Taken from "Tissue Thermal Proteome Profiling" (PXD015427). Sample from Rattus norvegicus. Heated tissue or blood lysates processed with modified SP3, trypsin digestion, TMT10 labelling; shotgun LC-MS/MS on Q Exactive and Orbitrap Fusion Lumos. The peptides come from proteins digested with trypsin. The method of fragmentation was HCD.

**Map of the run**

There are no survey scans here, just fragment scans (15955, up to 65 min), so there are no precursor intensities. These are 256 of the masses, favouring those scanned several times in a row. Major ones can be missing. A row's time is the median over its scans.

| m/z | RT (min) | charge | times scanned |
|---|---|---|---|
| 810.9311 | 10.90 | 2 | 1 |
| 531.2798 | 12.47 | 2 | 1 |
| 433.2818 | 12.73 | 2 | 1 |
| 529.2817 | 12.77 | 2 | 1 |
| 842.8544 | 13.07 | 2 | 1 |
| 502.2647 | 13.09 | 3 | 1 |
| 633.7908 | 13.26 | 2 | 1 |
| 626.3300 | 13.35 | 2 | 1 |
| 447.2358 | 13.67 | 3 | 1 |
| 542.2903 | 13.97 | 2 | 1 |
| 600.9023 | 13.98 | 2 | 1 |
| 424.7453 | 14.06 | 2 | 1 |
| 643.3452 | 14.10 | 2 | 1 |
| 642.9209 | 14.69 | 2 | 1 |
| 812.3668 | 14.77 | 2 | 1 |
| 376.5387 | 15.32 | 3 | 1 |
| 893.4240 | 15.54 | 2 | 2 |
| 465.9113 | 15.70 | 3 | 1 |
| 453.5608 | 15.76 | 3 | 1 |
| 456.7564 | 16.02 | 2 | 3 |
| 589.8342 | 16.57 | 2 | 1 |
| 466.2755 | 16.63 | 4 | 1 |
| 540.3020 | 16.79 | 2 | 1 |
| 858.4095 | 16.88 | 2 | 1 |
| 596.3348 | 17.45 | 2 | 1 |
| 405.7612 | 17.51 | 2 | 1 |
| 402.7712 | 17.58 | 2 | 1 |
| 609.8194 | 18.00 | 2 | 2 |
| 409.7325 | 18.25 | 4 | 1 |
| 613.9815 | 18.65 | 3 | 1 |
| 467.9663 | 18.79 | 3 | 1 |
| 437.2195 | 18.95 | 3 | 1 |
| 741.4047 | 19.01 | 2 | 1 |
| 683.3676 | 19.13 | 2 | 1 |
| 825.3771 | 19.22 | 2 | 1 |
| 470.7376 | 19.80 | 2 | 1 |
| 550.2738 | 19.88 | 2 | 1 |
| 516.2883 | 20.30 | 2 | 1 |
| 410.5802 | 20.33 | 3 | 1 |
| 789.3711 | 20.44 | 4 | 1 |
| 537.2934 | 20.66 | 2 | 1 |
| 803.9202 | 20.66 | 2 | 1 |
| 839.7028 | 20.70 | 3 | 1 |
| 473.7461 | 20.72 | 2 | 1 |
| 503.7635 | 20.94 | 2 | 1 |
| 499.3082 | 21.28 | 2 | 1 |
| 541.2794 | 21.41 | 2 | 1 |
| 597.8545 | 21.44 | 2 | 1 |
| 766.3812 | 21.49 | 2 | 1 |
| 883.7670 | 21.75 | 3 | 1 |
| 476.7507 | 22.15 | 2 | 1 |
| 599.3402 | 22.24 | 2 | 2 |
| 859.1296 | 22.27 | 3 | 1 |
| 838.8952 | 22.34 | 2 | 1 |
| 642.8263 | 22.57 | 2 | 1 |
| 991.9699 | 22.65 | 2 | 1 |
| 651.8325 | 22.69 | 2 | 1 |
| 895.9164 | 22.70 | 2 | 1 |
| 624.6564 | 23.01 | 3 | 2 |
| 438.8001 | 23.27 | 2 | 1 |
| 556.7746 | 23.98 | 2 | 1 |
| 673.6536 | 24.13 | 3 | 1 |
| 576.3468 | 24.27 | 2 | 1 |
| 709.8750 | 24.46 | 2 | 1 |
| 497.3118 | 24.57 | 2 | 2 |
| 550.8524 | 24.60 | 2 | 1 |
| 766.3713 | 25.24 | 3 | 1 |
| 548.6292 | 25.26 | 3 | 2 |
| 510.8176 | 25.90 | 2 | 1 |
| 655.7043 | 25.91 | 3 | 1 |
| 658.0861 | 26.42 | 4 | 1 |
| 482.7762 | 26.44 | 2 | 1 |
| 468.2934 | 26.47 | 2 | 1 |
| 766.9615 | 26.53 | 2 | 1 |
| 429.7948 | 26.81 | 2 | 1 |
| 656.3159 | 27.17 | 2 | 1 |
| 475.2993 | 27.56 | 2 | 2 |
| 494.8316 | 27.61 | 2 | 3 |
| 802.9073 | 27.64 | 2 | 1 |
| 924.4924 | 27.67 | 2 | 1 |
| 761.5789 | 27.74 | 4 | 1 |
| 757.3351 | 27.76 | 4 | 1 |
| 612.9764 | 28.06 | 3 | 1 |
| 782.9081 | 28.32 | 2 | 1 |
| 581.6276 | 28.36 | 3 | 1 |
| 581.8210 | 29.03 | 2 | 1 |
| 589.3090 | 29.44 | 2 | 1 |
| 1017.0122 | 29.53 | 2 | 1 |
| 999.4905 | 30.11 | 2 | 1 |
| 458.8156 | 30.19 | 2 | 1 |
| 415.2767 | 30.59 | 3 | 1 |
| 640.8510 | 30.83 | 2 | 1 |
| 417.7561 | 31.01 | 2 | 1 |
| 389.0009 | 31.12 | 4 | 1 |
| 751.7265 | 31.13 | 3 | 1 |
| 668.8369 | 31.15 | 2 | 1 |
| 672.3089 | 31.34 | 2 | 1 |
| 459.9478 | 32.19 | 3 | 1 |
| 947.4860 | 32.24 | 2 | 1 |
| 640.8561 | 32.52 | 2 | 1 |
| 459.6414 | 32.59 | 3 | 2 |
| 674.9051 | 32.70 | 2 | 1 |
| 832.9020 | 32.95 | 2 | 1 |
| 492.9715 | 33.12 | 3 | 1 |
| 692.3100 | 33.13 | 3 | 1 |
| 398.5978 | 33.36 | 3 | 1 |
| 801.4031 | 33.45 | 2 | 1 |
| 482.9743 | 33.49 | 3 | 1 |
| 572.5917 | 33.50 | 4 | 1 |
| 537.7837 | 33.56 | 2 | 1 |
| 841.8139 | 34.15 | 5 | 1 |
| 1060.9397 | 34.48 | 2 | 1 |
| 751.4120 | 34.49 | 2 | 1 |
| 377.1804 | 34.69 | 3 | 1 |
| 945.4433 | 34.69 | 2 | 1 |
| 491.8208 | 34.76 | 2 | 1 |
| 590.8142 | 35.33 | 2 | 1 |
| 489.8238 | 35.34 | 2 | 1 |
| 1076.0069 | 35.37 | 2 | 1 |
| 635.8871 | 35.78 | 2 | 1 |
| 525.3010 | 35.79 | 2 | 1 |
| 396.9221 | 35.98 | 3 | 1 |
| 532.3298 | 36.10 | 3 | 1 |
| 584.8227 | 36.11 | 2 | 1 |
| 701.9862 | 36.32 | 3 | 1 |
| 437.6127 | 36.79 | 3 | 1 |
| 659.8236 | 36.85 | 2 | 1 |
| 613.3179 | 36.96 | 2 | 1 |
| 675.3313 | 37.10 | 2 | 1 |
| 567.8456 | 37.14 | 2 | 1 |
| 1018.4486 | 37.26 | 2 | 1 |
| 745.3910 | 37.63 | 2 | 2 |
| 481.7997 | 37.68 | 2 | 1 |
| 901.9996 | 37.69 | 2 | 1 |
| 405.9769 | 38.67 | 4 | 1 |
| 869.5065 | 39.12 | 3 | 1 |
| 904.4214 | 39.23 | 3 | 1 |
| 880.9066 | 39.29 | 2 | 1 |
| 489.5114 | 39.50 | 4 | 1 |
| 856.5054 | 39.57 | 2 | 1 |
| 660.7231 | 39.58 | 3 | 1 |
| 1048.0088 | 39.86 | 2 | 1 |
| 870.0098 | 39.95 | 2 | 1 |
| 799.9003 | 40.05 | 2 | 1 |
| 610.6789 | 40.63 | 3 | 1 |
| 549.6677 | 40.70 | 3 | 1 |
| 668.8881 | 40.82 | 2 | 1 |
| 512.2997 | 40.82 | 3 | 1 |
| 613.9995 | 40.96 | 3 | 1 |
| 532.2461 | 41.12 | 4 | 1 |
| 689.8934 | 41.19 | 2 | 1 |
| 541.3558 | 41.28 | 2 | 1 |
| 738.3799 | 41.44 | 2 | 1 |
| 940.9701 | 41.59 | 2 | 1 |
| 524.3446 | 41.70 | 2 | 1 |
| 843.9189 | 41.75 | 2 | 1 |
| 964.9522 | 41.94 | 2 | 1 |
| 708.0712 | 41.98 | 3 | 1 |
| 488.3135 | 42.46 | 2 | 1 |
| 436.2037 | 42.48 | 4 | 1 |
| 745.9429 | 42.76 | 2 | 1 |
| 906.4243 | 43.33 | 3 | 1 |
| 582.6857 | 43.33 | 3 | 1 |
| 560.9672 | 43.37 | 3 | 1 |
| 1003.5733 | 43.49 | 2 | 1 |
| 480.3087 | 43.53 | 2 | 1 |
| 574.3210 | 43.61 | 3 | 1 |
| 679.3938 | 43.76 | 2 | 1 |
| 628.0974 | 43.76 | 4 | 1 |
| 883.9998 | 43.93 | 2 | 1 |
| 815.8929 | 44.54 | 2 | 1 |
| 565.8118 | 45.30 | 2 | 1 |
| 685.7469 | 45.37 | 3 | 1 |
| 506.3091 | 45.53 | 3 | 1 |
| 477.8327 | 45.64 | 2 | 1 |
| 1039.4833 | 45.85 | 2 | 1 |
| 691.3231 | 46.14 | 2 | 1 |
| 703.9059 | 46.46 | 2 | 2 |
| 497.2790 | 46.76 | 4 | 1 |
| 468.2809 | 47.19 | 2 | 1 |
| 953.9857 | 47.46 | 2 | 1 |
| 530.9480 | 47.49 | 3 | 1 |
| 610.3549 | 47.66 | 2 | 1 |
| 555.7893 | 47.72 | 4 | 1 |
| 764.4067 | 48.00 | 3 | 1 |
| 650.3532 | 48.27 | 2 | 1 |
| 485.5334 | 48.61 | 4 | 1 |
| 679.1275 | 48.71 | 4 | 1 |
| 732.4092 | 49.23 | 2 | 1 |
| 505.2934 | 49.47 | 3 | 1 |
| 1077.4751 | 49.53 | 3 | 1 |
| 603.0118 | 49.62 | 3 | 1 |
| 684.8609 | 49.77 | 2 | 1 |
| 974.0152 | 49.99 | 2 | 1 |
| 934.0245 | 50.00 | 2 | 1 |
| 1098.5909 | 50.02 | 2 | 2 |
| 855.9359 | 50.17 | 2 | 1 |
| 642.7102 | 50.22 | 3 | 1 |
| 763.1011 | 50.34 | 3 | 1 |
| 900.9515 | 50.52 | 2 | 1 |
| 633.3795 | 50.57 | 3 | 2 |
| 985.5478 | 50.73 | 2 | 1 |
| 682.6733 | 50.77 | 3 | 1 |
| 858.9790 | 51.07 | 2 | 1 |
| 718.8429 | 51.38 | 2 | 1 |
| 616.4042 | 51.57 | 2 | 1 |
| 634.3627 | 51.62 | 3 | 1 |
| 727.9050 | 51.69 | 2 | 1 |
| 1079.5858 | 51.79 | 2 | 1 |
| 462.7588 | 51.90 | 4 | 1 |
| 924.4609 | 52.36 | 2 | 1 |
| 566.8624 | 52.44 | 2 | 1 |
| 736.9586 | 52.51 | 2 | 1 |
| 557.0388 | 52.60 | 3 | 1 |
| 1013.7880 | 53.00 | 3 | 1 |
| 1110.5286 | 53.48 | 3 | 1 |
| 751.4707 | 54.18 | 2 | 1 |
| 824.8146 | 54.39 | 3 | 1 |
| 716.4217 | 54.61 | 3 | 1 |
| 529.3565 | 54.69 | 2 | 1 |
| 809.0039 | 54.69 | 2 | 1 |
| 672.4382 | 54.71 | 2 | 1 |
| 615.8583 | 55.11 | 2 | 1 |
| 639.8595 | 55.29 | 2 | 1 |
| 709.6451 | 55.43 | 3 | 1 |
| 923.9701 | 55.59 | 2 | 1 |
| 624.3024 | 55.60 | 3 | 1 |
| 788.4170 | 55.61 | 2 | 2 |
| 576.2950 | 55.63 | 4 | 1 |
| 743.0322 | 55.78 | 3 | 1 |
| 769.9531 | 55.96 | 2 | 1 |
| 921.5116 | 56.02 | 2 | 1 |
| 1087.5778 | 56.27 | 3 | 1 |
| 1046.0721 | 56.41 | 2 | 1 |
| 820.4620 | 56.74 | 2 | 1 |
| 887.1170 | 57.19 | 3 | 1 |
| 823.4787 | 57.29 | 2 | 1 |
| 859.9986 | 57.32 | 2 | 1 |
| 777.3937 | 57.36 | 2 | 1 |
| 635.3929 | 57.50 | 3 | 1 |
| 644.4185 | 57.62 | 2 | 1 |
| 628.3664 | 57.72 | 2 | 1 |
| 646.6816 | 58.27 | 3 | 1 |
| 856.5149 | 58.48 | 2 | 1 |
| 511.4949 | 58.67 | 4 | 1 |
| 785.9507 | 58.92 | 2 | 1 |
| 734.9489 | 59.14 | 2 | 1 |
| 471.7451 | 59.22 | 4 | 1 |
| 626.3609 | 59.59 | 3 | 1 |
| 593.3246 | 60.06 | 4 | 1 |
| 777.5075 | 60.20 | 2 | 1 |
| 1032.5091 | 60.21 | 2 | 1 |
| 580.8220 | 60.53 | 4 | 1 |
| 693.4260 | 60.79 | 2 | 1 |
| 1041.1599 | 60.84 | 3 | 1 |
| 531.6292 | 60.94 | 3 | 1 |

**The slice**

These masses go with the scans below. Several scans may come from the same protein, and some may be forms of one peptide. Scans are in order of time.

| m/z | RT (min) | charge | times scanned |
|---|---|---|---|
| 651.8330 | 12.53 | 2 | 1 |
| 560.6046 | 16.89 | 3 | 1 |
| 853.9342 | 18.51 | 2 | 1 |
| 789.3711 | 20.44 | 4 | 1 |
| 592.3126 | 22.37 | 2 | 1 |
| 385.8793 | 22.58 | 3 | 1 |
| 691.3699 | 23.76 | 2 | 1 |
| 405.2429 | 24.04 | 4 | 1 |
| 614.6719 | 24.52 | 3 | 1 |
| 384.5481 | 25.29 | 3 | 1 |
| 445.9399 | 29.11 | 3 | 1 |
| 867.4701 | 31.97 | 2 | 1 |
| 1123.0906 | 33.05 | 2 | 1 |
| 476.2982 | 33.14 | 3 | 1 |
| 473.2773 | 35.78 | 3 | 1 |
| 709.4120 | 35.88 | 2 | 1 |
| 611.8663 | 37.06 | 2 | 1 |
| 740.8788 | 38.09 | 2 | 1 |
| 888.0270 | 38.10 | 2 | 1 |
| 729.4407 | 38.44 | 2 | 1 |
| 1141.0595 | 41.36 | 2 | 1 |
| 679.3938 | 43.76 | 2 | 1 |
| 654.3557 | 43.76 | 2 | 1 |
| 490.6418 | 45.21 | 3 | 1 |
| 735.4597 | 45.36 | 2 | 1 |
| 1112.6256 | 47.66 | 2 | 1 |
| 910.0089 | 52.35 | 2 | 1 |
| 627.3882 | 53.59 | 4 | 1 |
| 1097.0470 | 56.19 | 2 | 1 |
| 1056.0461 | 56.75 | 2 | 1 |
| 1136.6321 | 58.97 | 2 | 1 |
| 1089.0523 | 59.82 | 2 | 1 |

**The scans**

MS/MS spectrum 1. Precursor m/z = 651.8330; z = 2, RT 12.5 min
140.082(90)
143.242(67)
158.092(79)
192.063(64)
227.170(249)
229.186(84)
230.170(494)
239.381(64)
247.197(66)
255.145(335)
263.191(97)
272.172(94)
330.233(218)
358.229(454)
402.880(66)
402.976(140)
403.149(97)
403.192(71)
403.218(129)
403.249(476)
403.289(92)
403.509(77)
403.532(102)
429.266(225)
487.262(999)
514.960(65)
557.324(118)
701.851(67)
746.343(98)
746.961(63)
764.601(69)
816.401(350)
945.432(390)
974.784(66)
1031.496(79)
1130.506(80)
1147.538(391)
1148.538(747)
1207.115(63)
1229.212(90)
Peaks accounted for: {"272.172": "y2", "487.262": "y4", "746.343": "y7", "945.432": "y9", "358.229": "b1", "429.266": "b2", "557.324": "b3", "816.401": "b6", "1031.496": "b8", "158.092": "y1-NH3", "255.145": "y2-NH3", "330.233": "a1", "230.170": "tag ion"}
Leading candidate: [TMT6plex]-QAQGSDSQPR
ID confidence: 98%
Lower-ranked matches: n/a

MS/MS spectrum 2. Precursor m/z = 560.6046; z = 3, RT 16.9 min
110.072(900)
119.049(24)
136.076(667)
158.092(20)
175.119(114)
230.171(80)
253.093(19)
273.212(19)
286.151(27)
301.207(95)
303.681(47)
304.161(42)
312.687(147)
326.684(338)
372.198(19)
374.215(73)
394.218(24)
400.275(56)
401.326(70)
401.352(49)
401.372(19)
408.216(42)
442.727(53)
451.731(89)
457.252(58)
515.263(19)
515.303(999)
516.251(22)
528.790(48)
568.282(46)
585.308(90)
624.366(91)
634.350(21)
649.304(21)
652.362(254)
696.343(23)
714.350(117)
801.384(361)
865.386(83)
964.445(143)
Peaks accounted for: {"175.119": "y1", "374.215": "y3", "649.304": "y5", "865.386": "y7", "301.207": "b1", "400.275": "b2", "515.303": "b3", "652.362": "b4", "326.684": "b4^2+", "408.216": "b5^2+", "451.731": "b6^2+", "516.251": "b7^2+", "158.092": "y1-NH3", "286.151": "y2-NH3", "457.252": "y4-CH4SO", "585.308": "y5-CH4SO", "714.350": "y6-CH4SO", "801.384": "y7-CH4SO", "964.445": "y8-CH4SO", "634.350": "b4-H2O", "442.727": "b6-H2O^2+", "273.212": "a1", "624.366": "a4", "253.093": "internal DH", "110.072": "H immonium", "136.076": "Y immonium", "230.171": "tag ion"}
Leading candidate: [TMT6plex]-AVDHYSEQM[Oxidation]AQR
ID confidence: 99%
Lower-ranked matches: n/a

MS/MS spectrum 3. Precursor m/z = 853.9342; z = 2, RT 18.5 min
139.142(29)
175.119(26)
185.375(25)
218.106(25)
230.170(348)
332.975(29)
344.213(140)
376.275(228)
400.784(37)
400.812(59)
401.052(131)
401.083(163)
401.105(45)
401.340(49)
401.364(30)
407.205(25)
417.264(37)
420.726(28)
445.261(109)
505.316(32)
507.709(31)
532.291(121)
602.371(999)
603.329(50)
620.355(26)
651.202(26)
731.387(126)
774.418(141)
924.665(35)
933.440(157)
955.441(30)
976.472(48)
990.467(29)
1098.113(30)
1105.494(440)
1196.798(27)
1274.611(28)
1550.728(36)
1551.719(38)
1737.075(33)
Peaks accounted for: {"376.275": "y1", "505.316": "y2", "602.371": "y3", "774.418": "y5", "976.472": "y7", "344.213": "b1", "445.261": "b2", "532.291": "b3", "603.329": "b4", "731.387": "b5", "933.440": "b7", "990.467": "b8", "1105.494": "b9", "417.264": "a2", "230.170": "tag ion"}
Leading candidate: [TMT6plex]-NTSAQSDGDPEK[TMT6plex]
ID confidence: 99%
Lower-ranked matches: n/a

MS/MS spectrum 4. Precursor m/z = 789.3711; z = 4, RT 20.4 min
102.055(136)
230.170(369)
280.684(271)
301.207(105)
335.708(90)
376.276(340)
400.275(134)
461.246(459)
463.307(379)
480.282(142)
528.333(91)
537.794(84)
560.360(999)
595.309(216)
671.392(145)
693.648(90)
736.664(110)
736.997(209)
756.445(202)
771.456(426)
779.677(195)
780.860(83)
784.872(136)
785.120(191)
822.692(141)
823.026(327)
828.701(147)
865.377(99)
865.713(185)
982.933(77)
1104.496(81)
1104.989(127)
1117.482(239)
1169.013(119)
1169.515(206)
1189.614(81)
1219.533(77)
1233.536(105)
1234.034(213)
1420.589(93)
Peaks accounted for: {"376.276": "y1", "463.307": "y2", "560.360": "y3", "280.684": "y3^2+", "480.282": "b5^2+", "537.794": "b6^2+", "1189.614": "b7", "595.309": "b7^2+", "693.648": "b14^3+", "1104.496": "b15^2+", "736.664": "b15^3+", "1169.013": "b16^2+", "779.677": "b16^3+", "1233.536": "b17^2+", "822.692": "b17^3+", "865.713": "b18^3+", "671.392": "y4-H2O", "784.872": "p-H2O^4+", "785.120": "p-NH3^4+", "102.055": "E immonium", "230.170": "tag ion", "736.997": "b15^3+ 13C", "823.026": "b17^3+ 13C", "1104.989": "b15^2+ 13C", "1169.515": "b16^2+ 13C", "1234.034": "b17^2+ 13C"}
Leading candidate: [TMT6plex]-K[TMT6plex]AGEDDDEREC[Carbamidomethyl]GEEEEEQ[Deamidated]PSK[TMT6plex]
ID confidence: 25%
Lower-ranked matches: [TMT6plex]-K[TMT6plex]AGEDDDEREC[Carbamidomethyl]GEEEEEQPSK[TMT6plex] picked at isotope +1 (confidence 10%)

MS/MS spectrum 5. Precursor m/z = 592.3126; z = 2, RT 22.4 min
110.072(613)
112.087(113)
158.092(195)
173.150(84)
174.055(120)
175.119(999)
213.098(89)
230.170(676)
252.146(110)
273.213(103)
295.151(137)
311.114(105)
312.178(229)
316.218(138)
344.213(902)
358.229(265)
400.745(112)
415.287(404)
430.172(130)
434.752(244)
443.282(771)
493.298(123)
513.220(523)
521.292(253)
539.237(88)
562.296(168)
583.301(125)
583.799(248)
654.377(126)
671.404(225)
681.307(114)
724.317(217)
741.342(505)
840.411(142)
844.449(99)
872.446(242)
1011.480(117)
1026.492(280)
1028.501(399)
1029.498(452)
Peaks accounted for: {"175.119": "y1", "312.178": "y2", "741.342": "y5", "840.411": "y6", "344.213": "b1", "443.282": "b2", "654.377": "b4", "872.446": "b5", "158.092": "y1-NH3", "295.151": "y2-NH3", "513.220": "y3-NH3", "724.317": "y5-NH3", "316.218": "a1", "415.287": "a2", "844.449": "a5", "583.301": "p-H2O^2+", "583.799": "p-NH3^2+", "430.172": "internal PNW[Dioxidation]", "110.072": "H immonium", "112.087": "R-NH3 immonium", "230.170": "tag ion"}
Leading candidate: [TMT6plex]-NVPNW[Dioxidation]HR
ID confidence: 90%
Lower-ranked matches: n/a

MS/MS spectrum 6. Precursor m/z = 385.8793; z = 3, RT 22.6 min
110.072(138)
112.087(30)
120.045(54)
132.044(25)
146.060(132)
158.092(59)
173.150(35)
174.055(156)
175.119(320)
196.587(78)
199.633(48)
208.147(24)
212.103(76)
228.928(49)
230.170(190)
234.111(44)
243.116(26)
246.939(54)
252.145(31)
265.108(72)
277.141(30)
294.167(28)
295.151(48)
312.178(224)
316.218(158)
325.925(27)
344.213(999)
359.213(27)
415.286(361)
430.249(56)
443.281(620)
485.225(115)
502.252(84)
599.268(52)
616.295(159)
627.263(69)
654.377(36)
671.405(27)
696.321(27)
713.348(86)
Against scan 5, the neutral mass is about 27.99 Da lighter. Shared peaks include scan 5's b1, b2, b4, y1 and y2. Shifted by that mass: that scan's y5 to 713.348.
Peaks accounted for: {"175.119": "y1", "312.178": "y2", "502.252": "y3", "616.295": "y4", "713.348": "y5", "344.213": "b1", "443.281": "b2", "654.377": "b4", "158.092": "y1-NH3", "294.167": "y2-H2O", "295.151": "y2-NH3", "485.225": "y3-NH3", "243.116": "y3-NH3^2+", "599.268": "y4-NH3", "696.321": "y5-NH3", "316.218": "a1", "415.286": "a2", "212.103": "internal PN", "110.072": "H immonium", "112.087": "R-NH3 immonium", "230.170": "tag ion"}
Leading candidate: [TMT6plex]-NVPNW[Trp->Kynurenin]HR
ID confidence: 90%
Lower-ranked matches: n/a

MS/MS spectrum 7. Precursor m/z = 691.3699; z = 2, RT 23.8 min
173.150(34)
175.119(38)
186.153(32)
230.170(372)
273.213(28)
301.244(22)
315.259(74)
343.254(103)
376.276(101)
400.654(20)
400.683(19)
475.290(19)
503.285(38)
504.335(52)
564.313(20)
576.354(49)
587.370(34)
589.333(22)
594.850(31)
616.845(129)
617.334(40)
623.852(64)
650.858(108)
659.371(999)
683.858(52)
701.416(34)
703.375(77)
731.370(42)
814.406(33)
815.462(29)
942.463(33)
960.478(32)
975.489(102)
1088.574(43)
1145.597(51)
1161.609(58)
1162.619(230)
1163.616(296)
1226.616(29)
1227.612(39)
Peaks accounted for: {"376.276": "y1", "504.335": "y2", "343.254": "b1", "503.285": "b2", "617.334": "b3", "731.370": "b4", "587.370": "y3-CH4SO", "701.416": "y4-CH4SO", "815.462": "y5-CH4SO", "975.489": "y6-CH4SO", "814.406": "b5-CH4SO", "942.463": "b6-CH4SO", "315.259": "a1", "475.290": "a2", "589.333": "a3", "703.375": "a4", "659.371": "p-CH4SO^2+", "230.170": "tag ion"}
Leading candidate: [TMT6plex]-LC[Carbamidomethyl]NNM[Oxidation]QK[TMT6plex]
ID confidence: 90%
Lower-ranked matches: n/a

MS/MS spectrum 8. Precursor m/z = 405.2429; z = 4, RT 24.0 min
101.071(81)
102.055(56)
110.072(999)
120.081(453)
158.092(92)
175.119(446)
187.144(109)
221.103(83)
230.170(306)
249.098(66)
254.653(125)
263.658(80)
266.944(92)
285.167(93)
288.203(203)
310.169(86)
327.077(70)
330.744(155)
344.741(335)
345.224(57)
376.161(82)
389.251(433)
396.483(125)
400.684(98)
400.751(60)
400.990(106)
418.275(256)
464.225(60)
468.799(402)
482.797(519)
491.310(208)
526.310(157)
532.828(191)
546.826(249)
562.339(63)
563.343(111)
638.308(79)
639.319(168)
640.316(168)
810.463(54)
Peaks accounted for: {"175.119": "y1", "288.203": "y2", "389.251": "y3", "526.310": "y4", "263.658": "y4^2+", "344.741": "b2^2+", "418.275": "b3^2+", "482.797": "b4^2+", "546.826": "b5^2+", "158.092": "y1-NH3", "254.653": "y4-H2O^2+", "400.990": "p-NH3^4+", "101.071": "Q immonium", "102.055": "E immonium", "110.072": "H immonium", "120.081": "F immonium", "230.170": "tag ion"}
Leading candidate: [TMT6plex]-TK[TMT6plex]FEQHTIR
ID confidence: 99%
Lower-ranked matches: n/a

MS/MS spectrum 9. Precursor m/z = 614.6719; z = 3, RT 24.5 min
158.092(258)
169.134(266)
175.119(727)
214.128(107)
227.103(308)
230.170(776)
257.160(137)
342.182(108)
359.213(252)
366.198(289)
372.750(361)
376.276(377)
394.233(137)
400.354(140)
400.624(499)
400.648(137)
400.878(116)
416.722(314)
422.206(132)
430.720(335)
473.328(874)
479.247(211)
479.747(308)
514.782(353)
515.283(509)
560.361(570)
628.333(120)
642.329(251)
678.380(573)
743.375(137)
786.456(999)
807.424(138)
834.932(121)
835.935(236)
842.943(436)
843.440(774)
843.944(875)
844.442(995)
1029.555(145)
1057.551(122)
Peaks accounted for: {"376.276": "y1", "473.328": "y2", "560.361": "y3", "786.456": "y5", "359.213": "b1", "366.198": "b4^2+", "430.720": "b5^2+", "479.247": "b6^2+", "422.206": "b5-NH3^2+", "230.170": "tag ion"}
Leading candidate: [TMT6plex]-EESREPVPESPK[TMT6plex]
ID confidence: 99%
Lower-ranked matches: n/a

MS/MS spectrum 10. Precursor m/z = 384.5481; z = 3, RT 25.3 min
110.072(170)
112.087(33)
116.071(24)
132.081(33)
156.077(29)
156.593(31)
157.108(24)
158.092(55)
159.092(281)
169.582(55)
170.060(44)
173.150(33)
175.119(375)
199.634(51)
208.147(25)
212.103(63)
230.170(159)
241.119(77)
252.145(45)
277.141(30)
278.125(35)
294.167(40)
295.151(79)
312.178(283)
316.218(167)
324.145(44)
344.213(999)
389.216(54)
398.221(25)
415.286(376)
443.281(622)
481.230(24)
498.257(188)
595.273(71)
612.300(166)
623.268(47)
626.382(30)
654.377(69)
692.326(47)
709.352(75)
Against scan 6, the neutral mass is about 3.99 Da lighter. Recurring here: that scan's b1, b2, b4, y1 and y2. Moved by the same mass: scan 6's y3 to 498.257, y4 to 612.300, y5 to 709.352.
Peaks accounted for: {"175.119": "y1", "312.178": "y2", "156.593": "y2^2+", "498.257": "y3", "612.300": "y4", "709.352": "y5", "344.213": "b1", "443.281": "b2", "654.377": "b4", "157.108": "y1-H2O", "158.092": "y1-NH3", "294.167": "y2-H2O", "295.151": "y2-NH3", "481.230": "y3-NH3", "241.119": "y3-NH3^2+", "595.273": "y4-NH3", "692.326": "y5-NH3", "316.218": "a1", "415.286": "a2", "626.382": "a4", "212.103": "internal PN", "324.145": "internal WH", "110.072": "H immonium", "112.087": "R-NH3 immonium", "159.092": "W immonium", "230.170": "tag ion"}
Leading candidate: [TMT6plex]-NVPNWHR
ID confidence: 99%
Lower-ranked matches: n/a

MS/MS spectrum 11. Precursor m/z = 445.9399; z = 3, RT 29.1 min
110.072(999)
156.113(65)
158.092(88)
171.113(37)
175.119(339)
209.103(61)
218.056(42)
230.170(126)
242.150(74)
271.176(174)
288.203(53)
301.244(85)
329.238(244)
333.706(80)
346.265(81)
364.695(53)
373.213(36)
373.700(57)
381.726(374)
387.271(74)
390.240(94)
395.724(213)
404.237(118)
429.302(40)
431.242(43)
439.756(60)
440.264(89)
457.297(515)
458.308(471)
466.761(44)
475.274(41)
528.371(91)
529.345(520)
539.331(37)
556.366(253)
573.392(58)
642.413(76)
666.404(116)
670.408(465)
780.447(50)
Peaks accounted for: {"175.119": "y1", "288.203": "y2", "387.271": "y3", "458.308": "y4", "529.345": "y5", "666.404": "y6", "333.706": "y6^2+", "780.447": "y7", "440.264": "y8^2+", "329.238": "b1", "457.297": "b2", "556.366": "b3", "670.408": "b4", "404.237": "b5^2+", "439.756": "b6^2+", "475.274": "b7^2+", "158.092": "y1-NH3", "271.176": "y2-NH3", "395.724": "b5-NH3^2+", "431.242": "b6-NH3^2+", "466.761": "b7-NH3^2+", "301.244": "a1", "429.302": "a2", "528.371": "a3", "642.413": "a4", "171.113": "internal AV", "209.103": "internal HA", "242.150": "internal AAV", "110.072": "H immonium", "230.170": "tag ion"}
Leading candidate: [TMT6plex]-VQVNHAAVLR
ID confidence: 99%
Lower-ranked matches: n/a

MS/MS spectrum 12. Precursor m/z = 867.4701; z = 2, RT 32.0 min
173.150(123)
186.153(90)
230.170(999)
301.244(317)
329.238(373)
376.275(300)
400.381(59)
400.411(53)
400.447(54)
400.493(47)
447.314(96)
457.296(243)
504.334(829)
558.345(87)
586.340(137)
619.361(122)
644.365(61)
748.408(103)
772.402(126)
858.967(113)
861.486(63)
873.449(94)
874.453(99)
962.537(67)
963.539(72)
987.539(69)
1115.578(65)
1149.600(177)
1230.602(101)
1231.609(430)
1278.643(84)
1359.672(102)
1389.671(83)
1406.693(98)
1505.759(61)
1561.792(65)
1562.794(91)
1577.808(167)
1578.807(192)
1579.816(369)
Peaks accounted for: {"376.275": "y1", "447.314": "y2", "504.334": "y3", "619.361": "y4", "748.408": "y5", "861.486": "y6", "962.537": "y7", "329.238": "b1", "457.296": "b2", "586.340": "b3", "772.402": "b5", "873.449": "b6", "1115.578": "b8", "1230.602": "b9", "301.244": "a1", "558.345": "a3", "230.170": "tag ion", "874.453": "b6 13C", "963.539": "y7 13C"}
Leading candidate: [TMT6plex]-VQEGETIEDGAK[TMT6plex]
ID confidence: 99%
Lower-ranked matches: n/a

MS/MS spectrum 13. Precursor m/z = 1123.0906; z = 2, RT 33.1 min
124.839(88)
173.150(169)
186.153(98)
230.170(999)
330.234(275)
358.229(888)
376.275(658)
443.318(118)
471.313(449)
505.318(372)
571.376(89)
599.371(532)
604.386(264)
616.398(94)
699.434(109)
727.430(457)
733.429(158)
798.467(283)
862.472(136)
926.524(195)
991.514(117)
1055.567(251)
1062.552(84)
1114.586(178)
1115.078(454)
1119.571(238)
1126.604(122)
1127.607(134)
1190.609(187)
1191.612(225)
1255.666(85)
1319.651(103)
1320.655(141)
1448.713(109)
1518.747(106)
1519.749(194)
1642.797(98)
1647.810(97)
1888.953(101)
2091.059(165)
Peaks accounted for: {"376.275": "y1", "505.318": "y2", "604.386": "y3", "733.429": "y4", "862.472": "y5", "991.514": "y6", "1062.552": "y7", "1119.571": "y8", "1190.609": "y9", "1319.651": "y10", "1518.747": "y12", "358.229": "b1", "471.313": "b2", "599.371": "b3", "727.430": "b4", "798.467": "b5", "926.524": "b6", "1055.567": "b7", "1126.604": "b8", "330.234": "a1", "443.318": "a2", "571.376": "a3", "699.434": "a4", "230.170": "tag ion", "1127.607": "b8 13C", "1191.612": "y9 13C", "1320.655": "y10 13C", "1519.749": "y12 13C"}
Leading candidate: [TMT6plex]-QLQQAQEAGAEEEVEK[TMT6plex]
ID confidence: 99%
Lower-ranked matches: n/a

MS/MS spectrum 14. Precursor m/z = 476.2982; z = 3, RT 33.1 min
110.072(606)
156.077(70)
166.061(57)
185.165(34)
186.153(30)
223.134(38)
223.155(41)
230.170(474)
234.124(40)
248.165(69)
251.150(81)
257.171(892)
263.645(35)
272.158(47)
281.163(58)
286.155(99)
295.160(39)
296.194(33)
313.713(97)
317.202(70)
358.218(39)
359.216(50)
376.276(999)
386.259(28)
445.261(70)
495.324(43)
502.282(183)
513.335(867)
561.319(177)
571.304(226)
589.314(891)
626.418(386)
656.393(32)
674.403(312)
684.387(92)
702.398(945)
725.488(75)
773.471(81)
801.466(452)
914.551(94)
Peaks accounted for: {"376.276": "y1", "513.335": "y2", "257.171": "y2^2+", "626.418": "y3", "313.713": "y3^2+", "725.488": "y4", "317.202": "b1", "445.261": "b2", "502.282": "b3", "589.314": "b4", "702.398": "b5", "801.466": "b6", "914.551": "b7", "495.324": "y2-H2O", "571.304": "b4-H2O", "684.387": "b5-H2O", "561.319": "a4", "674.403": "a5", "773.471": "a6", "223.155": "internal LH-CO", "251.150": "internal LH", "110.072": "H immonium", "230.170": "tag ion"}
Leading candidate: [TMT6plex]-SQGSLVLHK[TMT6plex]
ID confidence: 99%
Lower-ranked matches: n/a

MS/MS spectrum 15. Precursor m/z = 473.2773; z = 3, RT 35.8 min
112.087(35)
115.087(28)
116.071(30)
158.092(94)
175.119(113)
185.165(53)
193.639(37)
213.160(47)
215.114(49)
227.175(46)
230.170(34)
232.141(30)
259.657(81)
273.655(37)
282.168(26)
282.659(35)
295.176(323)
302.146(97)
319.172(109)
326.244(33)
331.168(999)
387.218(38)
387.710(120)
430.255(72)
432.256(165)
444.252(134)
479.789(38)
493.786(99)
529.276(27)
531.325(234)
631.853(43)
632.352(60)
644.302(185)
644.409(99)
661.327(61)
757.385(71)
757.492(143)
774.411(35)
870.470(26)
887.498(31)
Peaks accounted for: {"175.119": "y1", "232.141": "y2", "319.172": "y3", "432.256": "y4", "531.325": "y5", "644.409": "y6", "757.492": "y7", "193.639": "b1^2+", "273.655": "b2^2+", "661.327": "b3", "331.168": "b3^2+", "774.411": "b4", "387.710": "b4^2+", "887.498": "b5", "444.252": "b5^2+", "493.786": "b6^2+", "158.092": "y1-NH3", "215.114": "y2-NH3", "302.146": "y3-NH3", "529.276": "b2-NH3", "644.302": "b3-NH3", "757.385": "b4-NH3", "870.470": "b5-NH3", "185.165": "internal IV-CO", "213.160": "internal IV", "227.175": "internal II", "326.244": "internal IIV", "112.087": "R-NH3 immonium", "230.170": "tag ion"}
Leading candidate: [TMT6plex]-RC[Carbamidomethyl]DIIVISGR
ID confidence: 99%
Lower-ranked matches: n/a

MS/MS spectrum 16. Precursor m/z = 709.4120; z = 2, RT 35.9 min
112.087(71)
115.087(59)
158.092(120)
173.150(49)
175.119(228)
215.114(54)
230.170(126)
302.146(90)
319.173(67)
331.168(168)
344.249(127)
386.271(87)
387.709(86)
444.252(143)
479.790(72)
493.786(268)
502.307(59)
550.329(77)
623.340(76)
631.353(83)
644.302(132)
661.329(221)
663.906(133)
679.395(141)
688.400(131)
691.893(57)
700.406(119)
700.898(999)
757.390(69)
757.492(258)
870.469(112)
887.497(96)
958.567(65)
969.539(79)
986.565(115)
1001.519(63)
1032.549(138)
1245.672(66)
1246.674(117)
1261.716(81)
The same neutral mass as scan 15, in a different charge state and at about the same time. Recurring here: that scan's b3, b5, b5^2+, b6^2+, y1, y3 and y7.
Peaks accounted for: {"175.119": "y1", "319.173": "y3", "757.492": "y7", "1032.549": "y9", "386.271": "b1", "661.329": "b3", "887.497": "b5", "444.252": "b5^2+", "986.565": "b6", "493.786": "b6^2+", "550.329": "b7^2+", "158.092": "y1-NH3", "215.114": "y2-NH3", "302.146": "y3-NH3", "644.302": "b3-NH3", "757.390": "b4-NH3", "870.469": "b5-NH3", "969.539": "b6-NH3", "958.567": "a6", "700.406": "p-H2O^2+", "700.898": "p-NH3^2+", "112.087": "R-NH3 immonium", "230.170": "tag ion"}
Leading candidate: [TMT6plex]-RC[Carbamidomethyl]DIIVISGR
ID confidence: 99%
Lower-ranked matches: n/a

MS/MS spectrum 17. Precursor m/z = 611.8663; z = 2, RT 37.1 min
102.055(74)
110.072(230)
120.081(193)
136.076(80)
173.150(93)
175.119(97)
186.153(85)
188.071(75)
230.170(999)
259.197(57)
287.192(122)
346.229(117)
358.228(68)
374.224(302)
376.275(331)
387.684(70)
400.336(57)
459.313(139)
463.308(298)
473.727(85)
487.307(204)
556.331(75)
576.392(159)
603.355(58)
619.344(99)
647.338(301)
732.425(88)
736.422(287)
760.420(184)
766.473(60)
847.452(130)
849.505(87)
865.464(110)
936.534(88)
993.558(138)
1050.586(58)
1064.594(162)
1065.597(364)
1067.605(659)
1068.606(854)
Peaks accounted for: {"376.275": "y1", "463.308": "y2", "576.392": "y3", "736.422": "y4", "849.505": "y5", "936.534": "y6", "287.192": "b1", "374.224": "b2", "487.307": "b3", "647.338": "b4", "760.420": "b5", "847.452": "b6", "259.197": "a1", "346.229": "a2", "459.313": "a3", "619.344": "a4", "732.425": "a5", "603.355": "p-NH3^2+", "230.170": "tag ion"}
Leading candidate: [TMT6plex]-GSIC[Carbamidomethyl]LSK[TMT6plex]
ID confidence: 99%
Lower-ranked matches: n/a

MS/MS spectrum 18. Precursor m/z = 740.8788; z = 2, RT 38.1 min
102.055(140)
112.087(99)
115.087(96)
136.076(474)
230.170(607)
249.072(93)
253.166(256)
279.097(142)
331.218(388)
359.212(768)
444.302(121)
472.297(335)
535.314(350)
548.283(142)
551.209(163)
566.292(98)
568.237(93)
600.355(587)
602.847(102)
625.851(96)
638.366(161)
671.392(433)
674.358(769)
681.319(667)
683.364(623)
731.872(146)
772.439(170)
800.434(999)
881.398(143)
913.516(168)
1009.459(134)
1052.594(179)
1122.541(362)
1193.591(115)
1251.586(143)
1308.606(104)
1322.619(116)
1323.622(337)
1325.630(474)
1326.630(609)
Peaks accounted for: {"249.072": "y2", "568.237": "y4", "681.319": "y5", "881.398": "y7", "1009.459": "y8", "1122.541": "y9", "359.212": "b1", "472.297": "b2", "600.355": "b3", "671.392": "b4", "800.434": "b5", "913.516": "b6", "535.314": "b7^2+", "674.358": "b9^2+", "551.209": "y4-NH3", "1052.594": "b7-NH3", "331.218": "a1", "444.302": "a2", "772.439": "a5", "731.872": "p-H2O^2+", "279.097": "internal YD", "548.283": "internal IRYD", "102.055": "E immonium", "112.087": "R-NH3 immonium", "136.076": "Y immonium", "230.170": "tag ion"}
Leading candidate: [TMT6plex]-ELQAEIRYDD
ID confidence: 99%
Lower-ranked matches: n/a

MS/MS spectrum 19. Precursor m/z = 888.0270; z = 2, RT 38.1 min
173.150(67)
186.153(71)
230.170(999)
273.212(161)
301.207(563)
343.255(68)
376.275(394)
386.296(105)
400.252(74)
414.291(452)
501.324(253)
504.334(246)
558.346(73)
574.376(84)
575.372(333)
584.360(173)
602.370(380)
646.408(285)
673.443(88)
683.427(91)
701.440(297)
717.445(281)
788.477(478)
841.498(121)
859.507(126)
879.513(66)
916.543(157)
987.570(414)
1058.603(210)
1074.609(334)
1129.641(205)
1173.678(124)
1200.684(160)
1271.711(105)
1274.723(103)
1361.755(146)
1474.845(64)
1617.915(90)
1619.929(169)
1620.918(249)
Peaks accounted for: {"376.275": "y1", "504.334": "y2", "575.372": "y3", "646.408": "y4", "717.445": "y5", "916.543": "y7", "1074.609": "y9", "1173.678": "y10", "1274.723": "y11", "1361.755": "y12", "1474.845": "y13", "301.207": "b1", "414.291": "b2", "501.324": "b3", "602.370": "b4", "701.440": "b5", "788.477": "b6", "859.507": "b7", "987.570": "b8", "1058.603": "b9", "1129.641": "b10", "1200.684": "b11", "1271.711": "b12", "558.346": "y3-NH3", "584.360": "b4-H2O", "683.427": "b5-H2O", "841.498": "b7-H2O", "273.212": "a1", "386.296": "a2", "574.376": "a4", "673.443": "a5", "879.513": "p-NH3^2+", "230.170": "tag ion"}
Leading candidate: [TMT6plex]-ALSTVSAQAAAAQK[TMT6plex]
ID confidence: 99%
Lower-ranked matches: n/a

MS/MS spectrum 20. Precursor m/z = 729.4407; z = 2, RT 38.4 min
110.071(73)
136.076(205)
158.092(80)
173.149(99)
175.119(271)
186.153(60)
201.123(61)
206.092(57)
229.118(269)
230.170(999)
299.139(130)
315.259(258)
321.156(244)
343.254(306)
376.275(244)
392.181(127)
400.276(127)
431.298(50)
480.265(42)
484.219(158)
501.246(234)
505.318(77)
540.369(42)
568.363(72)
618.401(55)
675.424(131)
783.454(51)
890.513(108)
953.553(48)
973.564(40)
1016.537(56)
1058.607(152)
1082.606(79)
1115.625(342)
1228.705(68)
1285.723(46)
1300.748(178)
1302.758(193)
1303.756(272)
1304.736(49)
Peaks accounted for: {"376.275": "y1", "505.318": "y2", "618.401": "y3", "675.424": "y4", "890.513": "y6", "1058.607": "y8", "1115.625": "y9", "343.254": "b1", "400.276": "b2", "568.363": "b4", "783.454": "b6", "953.553": "b8", "1082.606": "b9", "315.259": "a1", "540.369": "a4", "230.170": "tag ion"}
Leading candidate: [TMT6plex]-IGPASQGLQ[Deamidated]K[TMT6plex]
ID confidence: 99%
Lower-ranked matches: n/a

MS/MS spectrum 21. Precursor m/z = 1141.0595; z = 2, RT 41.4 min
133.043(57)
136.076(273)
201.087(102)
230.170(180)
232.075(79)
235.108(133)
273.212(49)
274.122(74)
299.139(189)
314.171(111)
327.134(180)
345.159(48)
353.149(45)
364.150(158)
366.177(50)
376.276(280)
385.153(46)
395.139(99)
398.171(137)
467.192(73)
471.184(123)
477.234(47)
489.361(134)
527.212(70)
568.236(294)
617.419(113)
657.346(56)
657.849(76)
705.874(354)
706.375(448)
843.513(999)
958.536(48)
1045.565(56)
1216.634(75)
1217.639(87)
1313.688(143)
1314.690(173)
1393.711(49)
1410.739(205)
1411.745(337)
Peaks accounted for: {"376.276": "y1", "489.361": "y2", "617.419": "y3", "843.513": "y5", "958.536": "y6", "1045.565": "y7", "1216.634": "y9", "1313.688": "y10", "657.346": "y10^2+", "1410.739": "y11", "705.874": "y11^2+", "327.134": "b2", "398.171": "b3", "527.212": "b4", "1393.711": "y11-NH3", "299.139": "a2", "201.087": "internal AE", "232.075": "internal C[Carbamidomethyl]A", "235.108": "internal YA", "274.122": "internal LC[Carbamidomethyl]", "314.171": "internal AEL", "345.159": "internal LC[Carbamidomethyl]A", "364.150": "internal YAE", "366.177": "internal PPGN", "471.184": "internal PGNSD", "477.234": "internal YAEL", "568.236": "internal PPGNSD", "133.043": "C(cam) immonium", "136.076": "Y immonium", "230.170": "tag ion", "657.849": "y10^2+ 13C", "706.375": "y11^2+ 13C", "1217.639": "y9 13C", "1314.690": "y10 13C", "1411.745": "y11 13C"}
Leading candidate: YYAELC[Carbamidomethyl]APPGNSDPEQLK[TMT6plex]
ID confidence: 99%
Lower-ranked matches: n/a

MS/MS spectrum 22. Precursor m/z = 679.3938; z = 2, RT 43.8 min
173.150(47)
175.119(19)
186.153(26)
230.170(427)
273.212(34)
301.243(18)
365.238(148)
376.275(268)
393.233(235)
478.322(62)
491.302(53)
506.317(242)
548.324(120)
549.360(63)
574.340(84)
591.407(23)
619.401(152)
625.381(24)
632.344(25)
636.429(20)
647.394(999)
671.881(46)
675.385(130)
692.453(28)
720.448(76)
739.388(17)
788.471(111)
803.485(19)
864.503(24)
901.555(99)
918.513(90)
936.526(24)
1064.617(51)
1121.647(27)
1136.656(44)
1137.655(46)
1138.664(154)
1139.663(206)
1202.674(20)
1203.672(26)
Peaks accounted for: {"376.275": "y1", "491.302": "y2", "739.388": "y4", "393.233": "b1", "506.317": "b2", "619.401": "b3", "720.448": "b4", "574.340": "y3-CH4SO", "675.385": "y4-CH4SO", "788.471": "y5-CH4SO", "901.555": "y6-CH4SO", "803.485": "b5-CH4SO", "918.513": "b6-CH4SO", "365.238": "a1", "478.322": "a2", "591.407": "a3", "692.453": "a4", "647.394": "p-CH4SO^2+", "230.170": "tag ion"}
Leading candidate: [TMT6plex]-YLLTM[Oxidation]DK[TMT6plex]
ID confidence: 99%
Lower-ranked matches: n/a

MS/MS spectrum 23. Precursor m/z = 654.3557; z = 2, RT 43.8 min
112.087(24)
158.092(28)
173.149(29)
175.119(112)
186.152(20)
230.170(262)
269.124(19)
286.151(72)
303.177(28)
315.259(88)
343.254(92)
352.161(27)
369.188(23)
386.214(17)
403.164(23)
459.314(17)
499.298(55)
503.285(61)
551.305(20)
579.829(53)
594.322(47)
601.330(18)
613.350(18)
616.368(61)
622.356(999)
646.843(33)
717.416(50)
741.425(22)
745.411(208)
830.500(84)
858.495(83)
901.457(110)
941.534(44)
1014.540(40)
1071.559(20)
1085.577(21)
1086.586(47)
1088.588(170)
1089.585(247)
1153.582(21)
Peaks accounted for: {"175.119": "y1", "303.177": "y2", "343.254": "b1", "503.285": "b2", "616.368": "b3", "745.411": "b4", "858.495": "b5", "158.092": "y1-NH3", "286.151": "y2-NH3", "386.214": "y3-CH4SO", "499.298": "y4-CH4SO", "741.425": "y6-CH4SO", "901.457": "y7-CH4SO", "941.534": "b6-CH4SO", "315.259": "a1", "717.416": "a4", "830.500": "a5", "622.356": "p-CH4SO^2+", "403.164": "internal C[Carbamidomethyl]LE", "112.087": "R-NH3 immonium", "230.170": "tag ion"}
Leading candidate: [TMT6plex]-IC[Carbamidomethyl]LEIM[Oxidation]QR
ID confidence: 99%
Lower-ranked matches: n/a

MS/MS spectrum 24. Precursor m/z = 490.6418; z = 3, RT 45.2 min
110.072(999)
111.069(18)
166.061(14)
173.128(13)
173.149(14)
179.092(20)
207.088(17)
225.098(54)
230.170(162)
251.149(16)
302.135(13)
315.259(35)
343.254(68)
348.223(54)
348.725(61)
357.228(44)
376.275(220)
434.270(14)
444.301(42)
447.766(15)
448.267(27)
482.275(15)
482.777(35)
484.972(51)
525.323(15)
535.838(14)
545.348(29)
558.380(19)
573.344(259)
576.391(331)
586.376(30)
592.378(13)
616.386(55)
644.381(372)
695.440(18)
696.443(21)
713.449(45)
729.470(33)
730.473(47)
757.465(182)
Peaks accounted for: {"376.275": "y1", "576.391": "y3", "713.449": "y4", "357.228": "y4^2+", "343.254": "b1", "444.301": "b2", "573.344": "b3", "644.381": "b4", "757.465": "b5", "447.766": "b6^2+", "558.380": "y3-H2O", "695.440": "y4-H2O", "348.223": "y4-H2O^2+", "482.275": "b7-H2O^2+", "315.259": "a1", "545.348": "a3", "616.386": "a4", "729.470": "a5", "207.088": "internal HS-H2O", "225.098": "internal HS", "251.149": "internal LH", "302.135": "internal TEA", "110.072": "H immonium", "230.170": "tag ion"}
Leading candidate: [TMT6plex]-ITEALHSIK[TMT6plex]
ID confidence: 99%
Lower-ranked matches: n/a

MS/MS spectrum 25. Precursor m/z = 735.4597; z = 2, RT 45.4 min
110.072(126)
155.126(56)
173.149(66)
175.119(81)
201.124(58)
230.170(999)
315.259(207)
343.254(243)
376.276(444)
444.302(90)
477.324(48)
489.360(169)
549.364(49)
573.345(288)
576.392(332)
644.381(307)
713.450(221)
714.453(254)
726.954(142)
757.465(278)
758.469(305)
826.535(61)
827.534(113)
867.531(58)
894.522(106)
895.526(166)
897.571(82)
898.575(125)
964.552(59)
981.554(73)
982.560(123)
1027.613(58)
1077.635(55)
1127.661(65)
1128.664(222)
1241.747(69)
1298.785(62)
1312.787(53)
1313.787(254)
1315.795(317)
Same neutral mass as scan 24, at another charge and at about the same time. Shared peaks include scan 24's b1, b2, b3, b4, b5, y1, y3 and y4.
Peaks accounted for: {"376.276": "y1", "489.360": "y2", "576.392": "y3", "713.450": "y4", "826.535": "y5", "897.571": "y6", "1127.661": "y8", "343.254": "b1", "444.302": "b2", "573.345": "b3", "644.381": "b4", "757.465": "b5", "894.522": "b6", "981.554": "b7", "315.259": "a1", "201.124": "internal SI", "110.072": "H immonium", "230.170": "tag ion"}
Leading candidate: [TMT6plex]-ITEALHSIK[TMT6plex]
ID confidence: 99%
Lower-ranked matches: n/a

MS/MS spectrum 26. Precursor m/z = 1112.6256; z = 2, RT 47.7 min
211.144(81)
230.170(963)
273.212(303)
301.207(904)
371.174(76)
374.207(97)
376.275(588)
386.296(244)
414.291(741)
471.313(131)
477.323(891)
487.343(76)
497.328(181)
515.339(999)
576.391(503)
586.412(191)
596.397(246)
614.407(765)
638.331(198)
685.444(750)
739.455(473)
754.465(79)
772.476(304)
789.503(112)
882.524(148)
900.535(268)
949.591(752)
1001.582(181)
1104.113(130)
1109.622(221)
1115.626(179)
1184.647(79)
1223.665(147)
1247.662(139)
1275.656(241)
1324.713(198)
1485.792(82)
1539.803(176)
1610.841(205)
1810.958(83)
Peaks accounted for: {"376.275": "y1", "477.323": "y2", "576.391": "y3", "739.455": "y4", "949.591": "y6", "1109.622": "y7", "1223.665": "y8", "1324.713": "y9", "1539.803": "y11", "1610.841": "y12", "1810.958": "y14", "301.207": "b1", "414.291": "b2", "515.339": "b3", "614.407": "b4", "685.444": "b5", "772.476": "b6", "900.535": "b7", "1001.582": "b8", "1115.626": "b9", "1275.656": "b10", "1485.792": "b12", "497.328": "b3-H2O", "596.397": "b4-H2O", "754.465": "b6-H2O", "882.524": "b7-H2O", "273.212": "a1", "386.296": "a2", "487.343": "a3", "586.412": "a4", "1247.662": "a10", "1104.113": "p-NH3^2+", "211.144": "internal PL", "371.174": "internal C[Carbamidomethyl]PL", "374.207": "internal PLY", "230.170": "tag ion"}
Leading candidate: [TMT6plex]-AITVASQTNC[Carbamidomethyl]PLYVTK[TMT6plex]
ID confidence: 99%
Lower-ranked matches: n/a

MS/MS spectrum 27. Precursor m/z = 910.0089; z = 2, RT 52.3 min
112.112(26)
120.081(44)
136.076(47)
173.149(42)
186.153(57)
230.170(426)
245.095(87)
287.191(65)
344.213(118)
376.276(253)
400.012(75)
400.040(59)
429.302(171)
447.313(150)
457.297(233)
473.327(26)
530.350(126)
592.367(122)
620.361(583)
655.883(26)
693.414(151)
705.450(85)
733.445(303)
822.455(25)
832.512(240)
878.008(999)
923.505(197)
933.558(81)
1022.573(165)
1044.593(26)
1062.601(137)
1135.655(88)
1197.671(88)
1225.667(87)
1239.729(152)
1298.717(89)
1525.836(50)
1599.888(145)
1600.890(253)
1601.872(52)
Peaks accounted for: {"376.276": "y1", "447.313": "y2", "287.191": "b1", "344.213": "b2", "457.297": "b3", "620.361": "b4", "733.445": "b5", "832.512": "b6", "933.558": "b7", "1062.601": "b8", "1225.667": "b9", "530.350": "y3-CH4SO", "693.414": "y4-CH4SO", "822.455": "y5-CH4SO", "923.505": "y6-CH4SO", "1022.573": "y7-CH4SO", "1135.655": "y8-CH4SO", "1298.717": "y9-CH4SO", "1044.593": "b8-H2O", "429.302": "a3", "592.367": "a4", "705.450": "a5", "1197.671": "a9", "878.008": "p-CH4SO^2+", "136.076": "Y immonium", "230.170": "tag ion"}
Leading candidate: [TMT6plex]-GGLYIVTEYM[Oxidation]AK[TMT6plex]
ID confidence: 99%
Lower-ranked matches: n/a

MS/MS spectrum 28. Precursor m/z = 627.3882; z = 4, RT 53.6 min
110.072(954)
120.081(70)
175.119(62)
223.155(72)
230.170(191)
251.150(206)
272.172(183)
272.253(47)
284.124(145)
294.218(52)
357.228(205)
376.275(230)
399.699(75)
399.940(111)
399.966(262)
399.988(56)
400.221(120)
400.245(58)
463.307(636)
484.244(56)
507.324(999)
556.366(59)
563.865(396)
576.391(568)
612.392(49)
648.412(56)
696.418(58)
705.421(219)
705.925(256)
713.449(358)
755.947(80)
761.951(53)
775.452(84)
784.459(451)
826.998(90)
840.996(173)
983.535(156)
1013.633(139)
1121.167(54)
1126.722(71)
Peaks accounted for: {"376.275": "y1", "463.307": "y2", "576.391": "y3", "713.449": "y4", "357.228": "y4^2+", "294.218": "b1^2+", "1013.633": "b5", "507.324": "b5^2+", "1126.722": "b6", "563.865": "b6^2+", "612.392": "b7^2+", "705.421": "b9^2+", "755.947": "b10^2+", "784.459": "b11^2+", "840.996": "b12^2+", "696.418": "y4-NH3", "775.452": "b11-H2O^2+", "223.155": "internal LH-CO", "251.150": "internal LH", "284.124": "internal PAD", "110.072": "H immonium", "230.170": "tag ion", "705.925": "b9^2+ 13C"}
Leading candidate: [TMT6plex]-K[TMT6plex]LPTDLPADTGILHLSK[TMT6plex]
ID confidence: 99%
Lower-ranked matches: n/a

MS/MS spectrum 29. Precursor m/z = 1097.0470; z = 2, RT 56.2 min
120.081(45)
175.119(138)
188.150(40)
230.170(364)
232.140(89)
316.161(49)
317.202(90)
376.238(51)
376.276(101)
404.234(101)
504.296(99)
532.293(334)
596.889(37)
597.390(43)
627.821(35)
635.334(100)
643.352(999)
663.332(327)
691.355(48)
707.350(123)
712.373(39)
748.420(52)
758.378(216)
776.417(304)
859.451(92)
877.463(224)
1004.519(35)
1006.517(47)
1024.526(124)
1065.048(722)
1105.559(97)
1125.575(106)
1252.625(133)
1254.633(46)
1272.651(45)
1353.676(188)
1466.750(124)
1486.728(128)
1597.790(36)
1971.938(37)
Peaks accounted for: {"175.119": "y1", "707.350": "y7", "317.202": "b1", "404.234": "b2", "532.293": "b3", "663.332": "b4", "776.417": "b5", "877.463": "b6", "1024.526": "b7", "1125.575": "b8", "1272.651": "b9", "643.352": "y7-CH4SO", "758.378": "y8-CH4SO", "1004.519": "y10-CH4SO", "1105.559": "y11-CH4SO", "1252.625": "y12-CH4SO", "1353.676": "y13-CH4SO", "859.451": "b6-H2O", "1006.517": "b7-H2O", "1254.633": "b9-H2O", "376.238": "a2", "504.296": "a3", "635.334": "a4", "748.420": "a5", "1065.048": "p-CH4SO^2+", "120.081": "F immonium", "230.170": "tag ion"}
Leading candidate: [TMT6plex]-SSQMITFTFVN[Deamidated]GGVATM[Oxidation]R
ID confidence: 90%
Lower-ranked matches: n/a

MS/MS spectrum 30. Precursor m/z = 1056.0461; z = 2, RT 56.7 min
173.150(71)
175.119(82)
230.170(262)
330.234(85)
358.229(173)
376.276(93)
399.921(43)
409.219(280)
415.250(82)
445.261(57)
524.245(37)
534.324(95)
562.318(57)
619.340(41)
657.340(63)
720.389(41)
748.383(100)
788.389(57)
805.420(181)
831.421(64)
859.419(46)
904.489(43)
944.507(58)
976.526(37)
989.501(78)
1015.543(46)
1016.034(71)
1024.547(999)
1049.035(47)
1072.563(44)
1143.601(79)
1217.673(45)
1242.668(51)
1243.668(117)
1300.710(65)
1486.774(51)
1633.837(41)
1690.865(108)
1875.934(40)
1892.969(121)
Peaks accounted for: {"175.119": "y1", "409.219": "y3", "524.245": "y4", "805.420": "y7", "904.489": "y8", "358.229": "b1", "415.250": "b2", "562.318": "b3", "619.340": "b4", "748.383": "b5", "788.389": "y7-NH3", "831.421": "b6-CH4SO", "944.507": "b7-CH4SO", "1072.563": "b8-CH4SO", "1143.601": "b9-CH4SO", "1242.668": "b10-CH4SO", "330.234": "a1", "534.324": "a3", "720.389": "a5", "230.170": "tag ion"}
Leading candidate: [TMT6plex]-QGFGEM[Oxidation]LQAVPLADSFR
ID confidence: 99%
Lower-ranked matches: n/a

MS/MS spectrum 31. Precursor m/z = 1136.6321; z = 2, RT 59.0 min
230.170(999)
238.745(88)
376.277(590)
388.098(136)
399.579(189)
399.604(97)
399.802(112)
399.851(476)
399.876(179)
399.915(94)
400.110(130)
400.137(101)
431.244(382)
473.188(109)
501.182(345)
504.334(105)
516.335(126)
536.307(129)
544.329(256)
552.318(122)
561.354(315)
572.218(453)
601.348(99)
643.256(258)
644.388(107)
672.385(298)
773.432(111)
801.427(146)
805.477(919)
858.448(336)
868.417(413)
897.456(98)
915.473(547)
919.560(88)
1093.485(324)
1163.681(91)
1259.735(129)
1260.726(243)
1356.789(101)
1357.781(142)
Peaks accounted for: {"376.277": "y1", "504.334": "y2", "561.354": "y3", "805.477": "y5", "1259.735": "y9", "1356.789": "y10", "431.244": "b2", "544.329": "b3", "601.348": "b4", "672.385": "b5", "801.427": "b6", "858.448": "b7", "915.473": "b8", "897.456": "b8-H2O", "516.335": "a3", "644.388": "a5", "773.432": "a6", "552.318": "internal PPPFL", "230.170": "tag ion", "1357.781": "y10 13C"}
Leading candidate: [TMT6plex]-SNIGAEGGPPPFLPFGQK[TMT6plex] picked at isotope +1
ID confidence: 99%
Lower-ranked matches: n/a

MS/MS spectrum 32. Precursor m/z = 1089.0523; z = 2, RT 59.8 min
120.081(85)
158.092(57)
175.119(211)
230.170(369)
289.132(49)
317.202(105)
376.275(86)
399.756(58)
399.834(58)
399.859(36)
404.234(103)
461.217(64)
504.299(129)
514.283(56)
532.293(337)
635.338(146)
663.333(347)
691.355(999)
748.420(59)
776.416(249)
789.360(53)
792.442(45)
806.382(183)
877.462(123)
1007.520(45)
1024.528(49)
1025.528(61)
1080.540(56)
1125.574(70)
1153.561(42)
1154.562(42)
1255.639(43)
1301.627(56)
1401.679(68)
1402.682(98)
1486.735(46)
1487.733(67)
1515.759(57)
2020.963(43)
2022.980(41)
Against scan 29, this peptide measures about 15.99 Da lighter. Recurring here: scan 29's b2, b3, b4, b5, b6, b7, b8 and y1. Moved by the same mass: that scan's y7 to 691.355.
Peaks accounted for: {"175.119": "y1", "691.355": "y7", "806.382": "y8", "1153.561": "y11", "1401.679": "y13", "317.202": "b1", "404.234": "b2", "532.293": "b3", "663.333": "b4", "776.416": "b5", "877.462": "b6", "1024.528": "b7", "1125.574": "b8", "1486.735": "b11", "158.092": "y1-NH3", "289.132": "y2-NH3", "461.217": "y4-NH3", "789.360": "y8-NH3", "514.283": "b3-H2O", "504.299": "a3", "635.338": "a4", "748.420": "a5", "1080.540": "p-NH3^2+", "120.081": "F immonium", "230.170": "tag ion", "1025.528": "b7 13C", "1154.562": "y11 13C", "1402.682": "y13 13C", "1487.733": "b11 13C"}
Leading candidate: [TMT6plex]-SSQMITFTFVN[Deamidated]GGVATMR
ID confidence: 99%
Lower-ranked matches: n/a

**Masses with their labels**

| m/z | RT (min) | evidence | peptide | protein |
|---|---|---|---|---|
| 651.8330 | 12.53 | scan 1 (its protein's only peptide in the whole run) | [TMT6plex]-QAQGSDSQPR | Smpd4 (rests on one peptide) |
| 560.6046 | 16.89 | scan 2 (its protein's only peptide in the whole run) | [TMT6plex]-AVDHYSEQM[Oxidation]AQR | Abcg3 (rests on one peptide) |
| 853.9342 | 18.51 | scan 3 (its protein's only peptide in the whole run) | [TMT6plex]-NTSAQSDGDPEK[TMT6plex] | N4bp2 (rests on one peptide) |
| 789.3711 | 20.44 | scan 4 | [TMT6plex]-K[TMT6plex]AGEDDDEREC[Carbamidomethyl]GEEEEEQ[Deamidated]PSK[TMT6plex] (only a guess) | Sart3, if the peptide is right |
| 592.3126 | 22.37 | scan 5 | [TMT6plex]-NVPNW[Dioxidation]HR | Ran |
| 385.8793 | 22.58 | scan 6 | [TMT6plex]-NVPNW[Trp->Kynurenin]HR | Ran |
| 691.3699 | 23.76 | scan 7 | [TMT6plex]-LC[Carbamidomethyl]NNM[Oxidation]QK[TMT6plex] | Sart3 |
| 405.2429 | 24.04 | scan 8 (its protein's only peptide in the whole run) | [TMT6plex]-TK[TMT6plex]FEQHTIR | Mfn1 (rests on one peptide) |
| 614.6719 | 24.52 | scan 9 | [TMT6plex]-EESREPVPESPK[TMT6plex] | Dpysl3 (or a close relative) |
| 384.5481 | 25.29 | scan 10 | [TMT6plex]-NVPNWHR | Ran |
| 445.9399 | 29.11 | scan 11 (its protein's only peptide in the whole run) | [TMT6plex]-VQVNHAAVLR | Dera (rests on one peptide) |
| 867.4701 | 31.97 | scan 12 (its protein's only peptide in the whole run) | [TMT6plex]-VQEGETIEDGAK[TMT6plex] | Nudt1 (rests on one peptide) |
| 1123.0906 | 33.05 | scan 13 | [TMT6plex]-QLQQAQEAGAEEEVEK[TMT6plex] | Fen1 |
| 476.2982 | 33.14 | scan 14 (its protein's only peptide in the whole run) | [TMT6plex]-SQGSLVLHK[TMT6plex] | Ralb (rests on one peptide) |
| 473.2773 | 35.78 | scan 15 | [TMT6plex]-RC[Carbamidomethyl]DIIVISGR | Hdlbp |
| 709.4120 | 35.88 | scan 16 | [TMT6plex]-RC[Carbamidomethyl]DIIVISGR | Hdlbp |
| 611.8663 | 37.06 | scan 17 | [TMT6plex]-GSIC[Carbamidomethyl]LSK[TMT6plex] | Cert1 |
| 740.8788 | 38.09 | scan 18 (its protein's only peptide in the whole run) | [TMT6plex]-ELQAEIRYDD | C1h19orf12 (rests on one peptide) |
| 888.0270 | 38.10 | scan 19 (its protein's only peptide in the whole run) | [TMT6plex]-ALSTVSAQAAAAQK[TMT6plex] | Taf4 (rests on one peptide) |
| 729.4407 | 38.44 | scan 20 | [TMT6plex]-IGPASQGLQ[Deamidated]K[TMT6plex] | Ca2 |
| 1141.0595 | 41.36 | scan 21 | YYAELC[Carbamidomethyl]APPGNSDPEQLK[TMT6plex] | Pgm2 |
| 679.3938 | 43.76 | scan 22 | [TMT6plex]-YLLTM[Oxidation]DK[TMT6plex] | Uba2 |
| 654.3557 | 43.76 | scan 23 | [TMT6plex]-IC[Carbamidomethyl]LEIM[Oxidation]QR | Hdlbp |
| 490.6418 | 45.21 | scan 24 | [TMT6plex]-ITEALHSIK[TMT6plex] | Ca2 |
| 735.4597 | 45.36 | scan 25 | [TMT6plex]-ITEALHSIK[TMT6plex] | Ca2 |
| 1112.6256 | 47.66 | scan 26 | [TMT6plex]-AITVASQTNC[Carbamidomethyl]PLYVTK[TMT6plex] | Dpysl3 (or a close relative) |
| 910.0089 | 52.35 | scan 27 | [TMT6plex]-GGLYIVTEYM[Oxidation]AK[TMT6plex] | Csk |
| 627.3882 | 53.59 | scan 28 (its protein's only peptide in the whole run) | [TMT6plex]-K[TMT6plex]LPTDLPADTGILHLSK[TMT6plex] | Gp1ba (rests on one peptide) |
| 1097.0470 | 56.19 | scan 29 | [TMT6plex]-SSQMITFTFVN[Deamidated]GGVATM[Oxidation]R | Pgm2 |
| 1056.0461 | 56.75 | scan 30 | [TMT6plex]-QGFGEM[Oxidation]LQAVPLADSFR | Apex1 |
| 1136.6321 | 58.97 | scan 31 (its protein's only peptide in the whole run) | [TMT6plex]-SNIGAEGGPPPFLPFGQK[TMT6plex] picked at isotope +1 | Tdrd3 (rests on one peptide) |
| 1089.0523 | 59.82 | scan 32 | [TMT6plex]-SSQMITFTFVN[Deamidated]GGVATMR | Pgm2 |

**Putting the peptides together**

- Scans 9 and 26: 2 peptides of Isoform 2 of Dihydropyrimidinase-related protein 3 (Dpysl3, Q62952-2). These scans cover residues 92-103 and 352-367 of its 683 residues. Each could also come from a close relative.
- Scans 15, 16 and 23: 2 peptides of Vigilin (Hdlbp, Q9Z1A6). These scans cover residues 103-110 and 947-956 of its 1268 residues.
- Scans 20, 24 and 25: 2 peptides of Carbonic anhydrase 2 (Ca2, P27139). These scans cover residues 149-167 of its 260 residues.
- Scans 21, 29 and 32: 2 peptides of Phosphoglucomutase 2 (Pgm2, F7FLB2). These scans cover residues 572-589 and 599-616 of its 643 residues.